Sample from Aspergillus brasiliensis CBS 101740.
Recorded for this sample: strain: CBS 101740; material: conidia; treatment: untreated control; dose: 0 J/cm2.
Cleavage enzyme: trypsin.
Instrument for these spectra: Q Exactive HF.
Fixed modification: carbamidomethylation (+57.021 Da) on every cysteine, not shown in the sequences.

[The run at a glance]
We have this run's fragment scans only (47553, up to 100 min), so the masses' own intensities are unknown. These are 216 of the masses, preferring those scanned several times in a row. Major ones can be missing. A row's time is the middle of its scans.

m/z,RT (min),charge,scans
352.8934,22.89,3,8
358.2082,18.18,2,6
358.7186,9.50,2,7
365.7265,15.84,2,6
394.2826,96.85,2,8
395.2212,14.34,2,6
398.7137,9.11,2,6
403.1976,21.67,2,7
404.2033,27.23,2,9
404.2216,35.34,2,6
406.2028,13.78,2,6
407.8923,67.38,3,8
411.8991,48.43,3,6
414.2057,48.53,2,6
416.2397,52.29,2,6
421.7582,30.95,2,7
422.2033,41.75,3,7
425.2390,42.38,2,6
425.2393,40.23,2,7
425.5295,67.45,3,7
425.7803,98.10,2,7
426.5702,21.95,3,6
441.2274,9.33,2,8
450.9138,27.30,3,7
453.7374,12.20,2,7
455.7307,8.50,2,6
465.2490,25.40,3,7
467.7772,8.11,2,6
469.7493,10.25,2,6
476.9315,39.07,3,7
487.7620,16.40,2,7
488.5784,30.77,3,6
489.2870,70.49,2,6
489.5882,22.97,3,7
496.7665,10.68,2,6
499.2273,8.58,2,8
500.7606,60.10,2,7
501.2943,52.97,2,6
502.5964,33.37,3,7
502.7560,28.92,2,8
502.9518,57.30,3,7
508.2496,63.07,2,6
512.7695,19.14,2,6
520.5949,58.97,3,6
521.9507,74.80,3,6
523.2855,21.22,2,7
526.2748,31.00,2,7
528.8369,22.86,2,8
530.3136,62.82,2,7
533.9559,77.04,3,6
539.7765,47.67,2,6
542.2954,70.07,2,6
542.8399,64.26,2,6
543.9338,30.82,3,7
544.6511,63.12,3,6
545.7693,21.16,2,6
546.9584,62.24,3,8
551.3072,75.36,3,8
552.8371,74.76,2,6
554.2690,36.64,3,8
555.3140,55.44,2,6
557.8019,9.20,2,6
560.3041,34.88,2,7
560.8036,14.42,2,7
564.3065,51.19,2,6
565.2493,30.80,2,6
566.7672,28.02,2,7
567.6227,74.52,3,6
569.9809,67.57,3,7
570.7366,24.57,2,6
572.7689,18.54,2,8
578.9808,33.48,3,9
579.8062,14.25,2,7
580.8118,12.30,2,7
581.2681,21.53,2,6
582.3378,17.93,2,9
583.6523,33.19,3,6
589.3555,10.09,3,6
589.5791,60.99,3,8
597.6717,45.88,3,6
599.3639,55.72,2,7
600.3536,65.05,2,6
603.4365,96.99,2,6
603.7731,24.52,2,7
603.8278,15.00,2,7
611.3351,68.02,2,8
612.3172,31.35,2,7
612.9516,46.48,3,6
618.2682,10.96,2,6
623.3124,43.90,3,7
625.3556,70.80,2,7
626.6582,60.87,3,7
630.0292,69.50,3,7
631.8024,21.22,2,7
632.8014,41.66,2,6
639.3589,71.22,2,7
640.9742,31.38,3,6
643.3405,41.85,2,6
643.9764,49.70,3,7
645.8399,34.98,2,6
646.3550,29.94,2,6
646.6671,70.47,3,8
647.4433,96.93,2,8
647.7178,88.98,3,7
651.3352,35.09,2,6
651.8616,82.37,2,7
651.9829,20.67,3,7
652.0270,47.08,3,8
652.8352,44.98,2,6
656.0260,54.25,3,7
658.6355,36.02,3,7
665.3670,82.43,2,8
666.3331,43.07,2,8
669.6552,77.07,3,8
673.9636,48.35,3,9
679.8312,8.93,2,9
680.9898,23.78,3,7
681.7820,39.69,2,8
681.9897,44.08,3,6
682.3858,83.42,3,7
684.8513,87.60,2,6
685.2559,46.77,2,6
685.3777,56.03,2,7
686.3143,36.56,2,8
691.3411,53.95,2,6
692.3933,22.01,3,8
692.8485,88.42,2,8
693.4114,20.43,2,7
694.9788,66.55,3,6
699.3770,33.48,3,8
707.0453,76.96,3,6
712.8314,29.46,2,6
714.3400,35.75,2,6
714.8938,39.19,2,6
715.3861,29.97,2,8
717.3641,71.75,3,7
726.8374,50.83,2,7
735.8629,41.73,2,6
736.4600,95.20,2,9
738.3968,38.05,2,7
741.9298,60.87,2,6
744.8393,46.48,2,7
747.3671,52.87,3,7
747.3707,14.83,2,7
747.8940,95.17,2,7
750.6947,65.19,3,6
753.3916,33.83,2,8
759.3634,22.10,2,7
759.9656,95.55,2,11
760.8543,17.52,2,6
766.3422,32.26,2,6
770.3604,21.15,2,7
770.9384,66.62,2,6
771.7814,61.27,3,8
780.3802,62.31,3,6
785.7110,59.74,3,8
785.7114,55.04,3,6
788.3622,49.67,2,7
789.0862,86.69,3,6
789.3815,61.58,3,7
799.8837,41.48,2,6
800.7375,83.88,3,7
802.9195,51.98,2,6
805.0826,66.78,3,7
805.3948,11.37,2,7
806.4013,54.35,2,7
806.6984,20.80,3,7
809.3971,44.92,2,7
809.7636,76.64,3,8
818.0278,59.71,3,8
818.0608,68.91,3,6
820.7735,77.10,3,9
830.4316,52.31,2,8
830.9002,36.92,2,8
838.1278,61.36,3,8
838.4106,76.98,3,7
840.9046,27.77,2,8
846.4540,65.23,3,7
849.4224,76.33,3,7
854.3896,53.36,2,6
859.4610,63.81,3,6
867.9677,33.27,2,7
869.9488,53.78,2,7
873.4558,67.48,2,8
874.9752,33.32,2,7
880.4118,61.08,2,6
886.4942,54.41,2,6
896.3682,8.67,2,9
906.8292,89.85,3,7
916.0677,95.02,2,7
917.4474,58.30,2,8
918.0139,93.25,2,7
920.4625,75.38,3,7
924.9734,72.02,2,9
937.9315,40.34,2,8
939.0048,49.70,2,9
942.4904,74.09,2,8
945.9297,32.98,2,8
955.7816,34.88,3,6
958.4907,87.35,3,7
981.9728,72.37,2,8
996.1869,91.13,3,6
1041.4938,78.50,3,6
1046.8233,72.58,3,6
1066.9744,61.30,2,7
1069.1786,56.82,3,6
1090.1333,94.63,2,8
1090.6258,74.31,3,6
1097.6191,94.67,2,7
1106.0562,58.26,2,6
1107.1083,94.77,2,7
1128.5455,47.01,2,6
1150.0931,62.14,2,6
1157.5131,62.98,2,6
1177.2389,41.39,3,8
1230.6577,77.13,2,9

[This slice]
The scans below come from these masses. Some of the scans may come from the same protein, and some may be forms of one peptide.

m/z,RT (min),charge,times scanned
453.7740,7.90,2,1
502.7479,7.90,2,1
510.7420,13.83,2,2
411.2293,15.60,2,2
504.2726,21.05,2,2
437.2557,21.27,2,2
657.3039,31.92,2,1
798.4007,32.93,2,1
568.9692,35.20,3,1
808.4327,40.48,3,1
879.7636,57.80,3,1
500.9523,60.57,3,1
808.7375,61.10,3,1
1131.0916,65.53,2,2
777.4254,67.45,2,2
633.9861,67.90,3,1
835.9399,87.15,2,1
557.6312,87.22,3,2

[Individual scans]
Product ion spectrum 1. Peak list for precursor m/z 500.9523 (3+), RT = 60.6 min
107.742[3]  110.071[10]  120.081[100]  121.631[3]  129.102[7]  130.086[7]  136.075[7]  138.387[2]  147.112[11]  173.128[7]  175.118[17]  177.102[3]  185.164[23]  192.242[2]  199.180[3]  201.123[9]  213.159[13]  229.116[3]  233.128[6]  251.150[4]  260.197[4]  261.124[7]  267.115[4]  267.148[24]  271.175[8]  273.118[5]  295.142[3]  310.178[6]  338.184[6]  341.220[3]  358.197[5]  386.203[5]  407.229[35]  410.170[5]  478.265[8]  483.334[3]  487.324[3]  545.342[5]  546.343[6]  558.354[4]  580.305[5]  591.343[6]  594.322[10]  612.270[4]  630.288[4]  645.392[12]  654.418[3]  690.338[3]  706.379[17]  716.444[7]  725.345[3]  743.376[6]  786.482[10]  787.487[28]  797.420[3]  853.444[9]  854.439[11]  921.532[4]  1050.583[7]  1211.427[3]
Annotation: 147.112 y(1) +K; 260.197 y(2) +L; 487.324 y(4) +NL; 558.354 y(5) +A; 645.392 y(6) +S; 921.532 y(8) +YL; 1050.583 y(9) +E; 594.322 y(10)^2 +H; 201.123 b(2) +LS; 580.305 b(5) +IHE; 743.376 b(6) +Y; 129.102 y(1)-H2O; 130.086 y(1)-NH3; 271.175 y(5)-NH3^2; 173.128 a(2); 273.118 SAN internal; 338.184 SIH internal; 341.220 NLL internal; 386.203 LSAN internal; 110.071 H immonium; 136.075 Y immonium
Candidates, best first: {"LSIHEYLSANLLK": 0.99}

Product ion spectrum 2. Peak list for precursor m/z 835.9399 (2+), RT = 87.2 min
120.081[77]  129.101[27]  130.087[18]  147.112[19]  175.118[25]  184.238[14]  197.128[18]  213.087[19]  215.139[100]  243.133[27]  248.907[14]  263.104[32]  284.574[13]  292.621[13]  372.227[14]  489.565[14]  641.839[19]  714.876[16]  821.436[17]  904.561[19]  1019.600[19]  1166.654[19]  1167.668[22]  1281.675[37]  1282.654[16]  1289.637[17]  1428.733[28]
Annotation: 147.112 y(1) +K; 904.561 y(7); 1166.654 y(9) +FD; 1281.675 y(10) +D; 1428.733 y(11) +F; 714.876 y(11)^2; 243.133 b(2) +EI; 129.101 y(1)-H2O; 130.087 y(1)-NH3; 215.139 a(2); 263.104 FD internal; 120.081 F immonium; 1167.668 y(9) M+1
Candidates, best first: {"EIFDFDLIRDFLK": 0.99}

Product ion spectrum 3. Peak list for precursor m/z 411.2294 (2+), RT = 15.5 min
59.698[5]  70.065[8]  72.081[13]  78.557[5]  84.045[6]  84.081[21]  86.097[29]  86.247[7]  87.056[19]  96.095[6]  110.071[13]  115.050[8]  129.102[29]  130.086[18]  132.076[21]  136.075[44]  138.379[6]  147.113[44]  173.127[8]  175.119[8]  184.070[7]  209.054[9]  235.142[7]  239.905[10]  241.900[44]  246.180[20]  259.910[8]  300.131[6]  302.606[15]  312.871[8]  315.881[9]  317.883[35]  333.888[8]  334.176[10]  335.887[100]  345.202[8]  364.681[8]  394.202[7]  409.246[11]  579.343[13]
Annotation: 147.113 y(1) +K; 246.180 y(2) +V; 409.246 y(3) +Y; 579.343 y(5) +GL; 300.131 b(3) +NQG; 129.102 y(1)-H2O; 130.086 y(1)-NH3; 87.056 a(1); 334.176 GLY internal; 72.081 V immonium; 84.045 Q-NH3 immonium; 84.081 K-NH3 immonium; 86.097 L/I immonium; 136.075 Y immonium
Candidates, best first: {"NQGLYVK": 0.98}

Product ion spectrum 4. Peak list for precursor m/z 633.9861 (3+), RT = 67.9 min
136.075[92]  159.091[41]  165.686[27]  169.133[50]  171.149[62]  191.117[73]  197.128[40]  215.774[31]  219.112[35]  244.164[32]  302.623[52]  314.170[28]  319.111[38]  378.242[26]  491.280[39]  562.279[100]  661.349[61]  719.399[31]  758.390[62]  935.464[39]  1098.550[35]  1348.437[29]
Annotation: 491.280 y(5); 719.399 y(7) +LD; 935.464 y(9) +TD; 314.170 b(3) +VVD; 171.149 a(2); 136.075 Y immonium
Candidates, best first: {"VVDVGNFAYTDLDGSVTK": 0.90}

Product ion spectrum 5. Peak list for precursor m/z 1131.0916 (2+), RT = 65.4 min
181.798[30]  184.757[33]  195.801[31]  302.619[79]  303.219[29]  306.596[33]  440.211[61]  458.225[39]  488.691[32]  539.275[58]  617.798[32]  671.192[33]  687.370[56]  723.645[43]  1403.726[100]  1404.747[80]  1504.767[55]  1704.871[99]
Annotation: 687.370 y(7); 1403.726 y(13); 1504.767 y(14) +T; 1704.871 y(16) +SI; 458.225 b(4); 440.211 b(4)-H2O; 539.275 b(5)-H2O
Candidates, best first: {"(ac)-SVQTVSITPFTDQKPGTSGLR": 0.90}

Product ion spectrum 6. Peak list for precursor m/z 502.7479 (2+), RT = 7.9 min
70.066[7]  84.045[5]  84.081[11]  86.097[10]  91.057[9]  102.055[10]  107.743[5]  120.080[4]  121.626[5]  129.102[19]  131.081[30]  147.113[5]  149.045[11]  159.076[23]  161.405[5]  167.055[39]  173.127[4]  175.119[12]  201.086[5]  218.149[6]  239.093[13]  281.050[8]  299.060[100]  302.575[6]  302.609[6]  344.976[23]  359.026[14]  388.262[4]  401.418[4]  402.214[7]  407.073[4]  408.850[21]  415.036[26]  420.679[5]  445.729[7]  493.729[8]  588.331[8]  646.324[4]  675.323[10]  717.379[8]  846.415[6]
Annotation: 147.113 y(1) +K; 218.149 y(2) +A; 388.262 y(4) +AV; 588.331 y(6) +AE; 717.379 y(7) +E; 846.415 y(8) +E; 159.076 b(2) +SA; 129.102 y(1)-H2O; 131.081 a(2); 84.045 E-H2O immonium; 84.081 K-NH3 immonium; 102.055 E immonium
Candidates, best first: {"SAEEAEAVAK": 0.99}

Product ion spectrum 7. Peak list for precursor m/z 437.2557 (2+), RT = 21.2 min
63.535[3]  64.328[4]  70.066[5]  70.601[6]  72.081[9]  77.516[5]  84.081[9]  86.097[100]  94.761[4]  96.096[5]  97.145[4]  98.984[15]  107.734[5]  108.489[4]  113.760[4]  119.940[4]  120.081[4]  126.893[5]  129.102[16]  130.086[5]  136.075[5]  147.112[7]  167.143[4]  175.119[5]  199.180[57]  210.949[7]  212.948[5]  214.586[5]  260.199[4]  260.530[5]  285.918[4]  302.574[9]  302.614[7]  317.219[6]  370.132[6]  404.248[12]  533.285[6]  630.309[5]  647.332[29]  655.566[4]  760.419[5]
Annotation: 147.112 y(1) +K; 260.199 y(2) +L; 317.219 y(3) +G; 404.248 y(4) +S; 533.285 y(5) +E; 647.332 y(6) +N; 760.419 y(7) +I; 129.102 y(1)-H2O; 130.086 y(1)-NH3; 630.309 y(6)-NH3; 199.180 a(2); 84.081 K-NH3 immonium; 86.097 L/I immonium
Candidates, best first: {"LINESGLK": 0.99}

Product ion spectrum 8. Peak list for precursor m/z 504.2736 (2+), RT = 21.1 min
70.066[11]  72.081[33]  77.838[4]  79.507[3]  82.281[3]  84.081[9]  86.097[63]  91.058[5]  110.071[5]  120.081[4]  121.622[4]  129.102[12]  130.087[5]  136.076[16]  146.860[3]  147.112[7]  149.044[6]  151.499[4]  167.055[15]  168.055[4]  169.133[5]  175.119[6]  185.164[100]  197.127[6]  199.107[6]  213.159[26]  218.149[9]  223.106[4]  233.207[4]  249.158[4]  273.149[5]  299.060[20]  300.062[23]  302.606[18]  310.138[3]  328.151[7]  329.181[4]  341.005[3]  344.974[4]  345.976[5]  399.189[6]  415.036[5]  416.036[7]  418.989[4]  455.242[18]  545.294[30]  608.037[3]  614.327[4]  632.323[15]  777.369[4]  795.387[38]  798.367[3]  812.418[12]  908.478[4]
Annotation: 147.112 y(1) +K; 218.149 y(2) +A; 545.294 y(5) +PTE; 273.149 y(5)^2; 632.323 y(6) +S; 795.387 y(7) +Y; 908.478 y(8) +I; 213.159 b(2) +VI; 129.102 y(1)-H2O; 130.087 y(1)-NH3; 329.181 y(3)-H2O; 777.369 y(7)-H2O; 185.164 a(2); 199.107 PT internal; 310.138 PTE-H2O internal; 328.151 PTE internal; 399.189 PTEA internal; 70.066 P immonium; 72.081 V immonium; 84.081 K-NH3 immonium; 86.097 L/I immonium; 136.076 Y immonium
Candidates, best first: {"VIYSPTEAK": 0.99}

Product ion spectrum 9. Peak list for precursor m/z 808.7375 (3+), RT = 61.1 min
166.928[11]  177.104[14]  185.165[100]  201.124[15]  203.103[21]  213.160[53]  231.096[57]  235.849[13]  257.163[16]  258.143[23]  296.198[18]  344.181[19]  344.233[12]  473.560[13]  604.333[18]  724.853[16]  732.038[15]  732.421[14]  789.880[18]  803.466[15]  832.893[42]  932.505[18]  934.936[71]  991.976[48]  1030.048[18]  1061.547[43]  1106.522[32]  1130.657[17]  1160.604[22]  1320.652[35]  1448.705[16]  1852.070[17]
Annotation: 604.333 y(5); 732.421 y(6) +K; 803.466 y(7) +A; 932.505 y(8) +E; 1061.547 y(9) +E; 1160.604 y(10) +V; 1320.652 y(11) +C; 1448.705 y(12) +Q; 724.853 y(12)^2; 832.893 y(14)^2 +SE; 934.936 y(16)^2 +GF; 1106.522 y(19)^2 +TEL; 213.160 b(2) +IV; 257.163 y(2)-H2O; 258.143 y(2)-NH3; 296.198 b(3)-H2O; 185.165 a(2); 201.124 VT internal; 203.103 TE-CO internal; 231.096 TE internal; 344.181 TEL internal
Candidates, best first: {"IVTELGFSEQCVEEAKDTIQK": 0.99}

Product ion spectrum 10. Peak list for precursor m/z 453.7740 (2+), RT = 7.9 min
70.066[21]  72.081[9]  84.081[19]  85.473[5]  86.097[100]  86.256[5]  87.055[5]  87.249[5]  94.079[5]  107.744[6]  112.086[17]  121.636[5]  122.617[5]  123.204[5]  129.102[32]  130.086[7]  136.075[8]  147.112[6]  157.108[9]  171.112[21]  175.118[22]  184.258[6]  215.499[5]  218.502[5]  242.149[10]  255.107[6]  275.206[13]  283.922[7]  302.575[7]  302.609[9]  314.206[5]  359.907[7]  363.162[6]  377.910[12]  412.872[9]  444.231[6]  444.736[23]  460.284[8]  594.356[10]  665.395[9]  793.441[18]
Annotation: 147.112 y(1) +K; 275.206 y(2) +K; 594.356 y(5) +YGV; 665.395 y(6) +A; 171.112 b(2) +IG; 242.149 b(3) +A; 129.102 y(1)-H2O; 130.086 y(1)-NH3; 363.162 GAAY internal; 72.081 V immonium; 84.081 K-NH3 immonium; 86.097 L/I immonium; 136.075 Y immonium
Candidates, best first: {"IGAAYGVKK": 0.99}

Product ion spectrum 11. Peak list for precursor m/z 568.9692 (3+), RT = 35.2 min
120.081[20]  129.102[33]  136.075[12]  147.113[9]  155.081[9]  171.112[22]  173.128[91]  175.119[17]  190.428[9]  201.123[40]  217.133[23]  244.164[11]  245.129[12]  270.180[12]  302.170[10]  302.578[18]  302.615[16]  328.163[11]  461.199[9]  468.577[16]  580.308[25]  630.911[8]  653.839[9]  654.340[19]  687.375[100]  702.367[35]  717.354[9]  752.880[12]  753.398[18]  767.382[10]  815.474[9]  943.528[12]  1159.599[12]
Annotation: 175.119 y(1) +R; 687.375 y(7); 815.474 y(8) +K; 943.528 y(9) +Q; 1159.599 y(11) +TD; 580.308 y(11)^2; 653.839 y(12)^2 +F; 702.367 y(13)^2 +P; 468.577 y(13)^3; 201.123 b(2) +SI; 302.170 b(3) +T; 173.128 a(2); 155.081 PG internal; 171.112 GL internal; 217.133 PF-CO internal; 245.129 PF internal; 461.199 PFTD internal; 717.354 PFTDQK internal; 120.081 F immonium
Candidates, best first: {"SITPFTDQKPGTSGLR": 0.99}

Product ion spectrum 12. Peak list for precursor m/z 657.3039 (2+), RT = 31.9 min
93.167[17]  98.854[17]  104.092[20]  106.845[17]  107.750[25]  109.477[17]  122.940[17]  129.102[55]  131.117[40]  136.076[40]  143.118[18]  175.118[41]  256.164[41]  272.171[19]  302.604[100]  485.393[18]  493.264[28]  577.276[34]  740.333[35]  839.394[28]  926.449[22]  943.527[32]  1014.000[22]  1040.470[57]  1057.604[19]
Annotation: 175.118 y(1) +R; 577.276 y(4) +ICE; 740.333 y(5) +Y; 839.394 y(6) +V; 926.449 y(7) +S; 1040.470 y(8) +N; 136.076 Y immonium
Candidates, best first: {"LCNSVYICER": 0.99}

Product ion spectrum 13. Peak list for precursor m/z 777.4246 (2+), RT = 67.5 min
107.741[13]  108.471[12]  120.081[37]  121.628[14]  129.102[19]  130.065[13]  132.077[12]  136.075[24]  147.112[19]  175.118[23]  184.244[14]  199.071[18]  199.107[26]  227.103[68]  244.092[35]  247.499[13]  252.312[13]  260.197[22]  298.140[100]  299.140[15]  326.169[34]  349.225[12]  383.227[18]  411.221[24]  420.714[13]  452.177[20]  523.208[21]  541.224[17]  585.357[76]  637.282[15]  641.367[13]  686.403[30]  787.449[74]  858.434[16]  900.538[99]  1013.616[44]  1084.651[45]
Annotation: 147.112 y(1) +K; 260.197 y(2) +I; 585.357 y(5) +PID; 686.403 y(6) +T; 787.449 y(7) +T; 900.538 y(8) +I; 1013.616 y(9) +I; 1084.651 y(10) +A; 244.092 b(2) +EN; 541.224 b(5) +PEA; 129.102 y(1)-H2O; 452.177 b(4)-H2O; 523.208 b(5)-H2O; 637.282 b(6)-NH3; 199.107 TP internal; 227.103 PE internal; 298.140 PEA internal; 326.169 PID internal; 411.221 PEAI internal
Candidates, best first: {"ENPEAIITTPIDIK": 0.99}

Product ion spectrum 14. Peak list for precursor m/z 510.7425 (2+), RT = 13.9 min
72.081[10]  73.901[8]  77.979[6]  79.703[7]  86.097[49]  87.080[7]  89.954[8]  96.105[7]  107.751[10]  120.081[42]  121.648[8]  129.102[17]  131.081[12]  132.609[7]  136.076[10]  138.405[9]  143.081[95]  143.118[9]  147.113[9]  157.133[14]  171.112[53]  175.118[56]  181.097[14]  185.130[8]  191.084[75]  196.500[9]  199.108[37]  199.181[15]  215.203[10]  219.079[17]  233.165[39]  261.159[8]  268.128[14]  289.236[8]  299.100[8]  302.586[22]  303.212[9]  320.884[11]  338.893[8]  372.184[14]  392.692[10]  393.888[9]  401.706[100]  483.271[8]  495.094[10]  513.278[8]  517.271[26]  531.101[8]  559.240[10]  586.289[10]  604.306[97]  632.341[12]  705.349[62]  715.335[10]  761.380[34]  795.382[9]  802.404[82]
Annotation: 175.118 y(1) +R; 517.271 y(5); 604.306 y(6) +S; 705.349 y(7) +T; 802.404 y(8) +P; 401.706 y(8)^2; 219.079 b(2) +SM; 372.184 y(3)-NH3; 586.289 y(6)-H2O; 191.084 a(2); 143.118 AV-CO internal; 171.112 AV internal; 181.097 PT-H2O internal; 199.108 PT internal; 72.081 V immonium
Candidates, best first: {"SMPTSGAVDR": 0.99}

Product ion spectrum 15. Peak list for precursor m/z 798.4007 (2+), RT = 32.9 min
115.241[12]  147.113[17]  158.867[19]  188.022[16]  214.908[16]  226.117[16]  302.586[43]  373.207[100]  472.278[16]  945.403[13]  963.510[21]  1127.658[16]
Annotation: 147.113 y(1) +K; 373.207 y(3) +PE; 472.278 y(4) +V; 963.510 y(8); 226.117 b(3)-H2O
Candidates, best first: {"VSGSSNTLNYTVPEK": 0.90}

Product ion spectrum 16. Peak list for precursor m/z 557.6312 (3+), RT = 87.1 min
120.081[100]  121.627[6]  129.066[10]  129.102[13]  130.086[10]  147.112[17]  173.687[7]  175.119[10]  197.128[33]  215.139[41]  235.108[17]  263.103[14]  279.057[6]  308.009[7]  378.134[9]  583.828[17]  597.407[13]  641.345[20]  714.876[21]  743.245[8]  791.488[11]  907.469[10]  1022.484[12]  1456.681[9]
Annotation: 147.112 y(1) +K; 791.488 y(6); 583.828 y(9)^2 +FDL; 641.345 y(10)^2 +D; 714.876 y(11)^2 +F; 129.102 y(1)-H2O; 130.086 y(1)-NH3; 215.139 a(2); 235.108 FD-CO internal; 263.103 FD internal; 120.081 F immonium
Candidates, best first: {"EIFDFDLIRDFLK": 0.90}

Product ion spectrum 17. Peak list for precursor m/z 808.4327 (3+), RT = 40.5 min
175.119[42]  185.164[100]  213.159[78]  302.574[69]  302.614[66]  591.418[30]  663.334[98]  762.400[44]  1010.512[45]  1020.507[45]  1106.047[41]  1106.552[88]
Annotation: 175.119 y(1) +R; 663.334 y(7); 762.400 y(8) +V; 1010.512 y(10) +TF; 1106.047 y(21)^2; 213.159 b(2) +VI; 185.164 a(2); 1106.552 y(21)^2 M+1
Candidates, best first: {"VIATLSEKVDNKDTFVGSTVSGR": 0.60}

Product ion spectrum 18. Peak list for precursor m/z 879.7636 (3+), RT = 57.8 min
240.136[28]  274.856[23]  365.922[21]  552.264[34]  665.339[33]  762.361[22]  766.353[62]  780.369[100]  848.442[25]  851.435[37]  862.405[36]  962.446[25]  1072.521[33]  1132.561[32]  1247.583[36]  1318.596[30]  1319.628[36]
Annotation: -
Candidates, best first: no reliable match

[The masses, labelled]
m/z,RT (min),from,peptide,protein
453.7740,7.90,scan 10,IGAAYGVKK,Phosphoglucomutase (A0A1L9UWS2)
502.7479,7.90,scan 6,SAEEAEAVAK,"Succinate--CoA ligase [ADP-forming] subunit beta, mitochondrial (A0A1L9UZ11)"
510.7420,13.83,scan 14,SMPTSGAVDR,Phosphoglucomutase (A0A1L9UWS2)
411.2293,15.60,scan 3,NQGLYVK,Phosphoglucomutase (A0A1L9UWS2)
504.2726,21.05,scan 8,VIYSPTEAK,"Succinate--CoA ligase [ADP-forming] subunit beta, mitochondrial (A0A1L9UZ11)"
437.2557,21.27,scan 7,LINESGLK,"Succinate--CoA ligase [ADP-forming] subunit beta, mitochondrial (A0A1L9UZ11)"
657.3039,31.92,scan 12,LCNSVYICER,"Succinate--CoA ligase [ADP-forming] subunit beta, mitochondrial (A0A1L9UZ11)"
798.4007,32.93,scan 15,VSGSSNTLNYTVPEK,CENP-V/GFA domain-containing protein (A0A1L9UNQ5)
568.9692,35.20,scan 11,SITPFTDQKPGTSGLR,Phosphoglucomutase (A0A1L9UWS2)
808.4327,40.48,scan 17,VIATLSEKVDNKDTFVGSTVSGR (uncertain),"Phosphoglucomutase (A0A1L9UWS2), if the peptide is right"
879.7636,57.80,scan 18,unknown,-
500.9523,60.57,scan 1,LSIHEYLSANLLK,"Succinate--CoA ligase [ADP-forming] subunit beta, mitochondrial (A0A1L9UZ11)"
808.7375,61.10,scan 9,IVTELGFSEQCVEEAKDTIQK,"Succinate--CoA ligase [ADP-forming] subunit beta, mitochondrial (A0A1L9UZ11)"
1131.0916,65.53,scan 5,(ac)-SVQTVSITPFTDQKPGTSGLR,Phosphoglucomutase (A0A1L9UWS2)
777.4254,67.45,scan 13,ENPEAIITTPIDIK,"Succinate--CoA ligase [ADP-forming] subunit beta, mitochondrial (A0A1L9UZ11)"
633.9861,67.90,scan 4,VVDVGNFAYTDLDGSVTK,Phosphoglucomutase (A0A1L9UWS2)
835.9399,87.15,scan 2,EIFDFDLIRDFLK,Phosphoglucomutase (A0A1L9UWS2)
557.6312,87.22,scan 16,EIFDFDLIRDFLK,Phosphoglucomutase (A0A1L9UWS2)

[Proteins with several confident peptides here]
- Scans 1, 6, 7, 8, 9, 12 and 13: 7 peptides of Succinate--CoA ligase [ADP-forming] subunit beta, mitochondrial (ASPBRDRAFT_165149, A0A1L9UZ11). These scans cover residues 33-45, 59-68, 101-109, 131-140, 178-191, 202-222 and 399-406 of its 443 residues.
- Scans 2, 3, 4, 5, 10, 11, 14 and 16: 7 peptides of Phosphoglucomutase (ASPBRDRAFT_26569, A0A1L9UWS2). These scans cover residues 2-22, 74-82, 192-204, 324-333 and 462-486 of its 555 residues. Scan 17 may belong here too.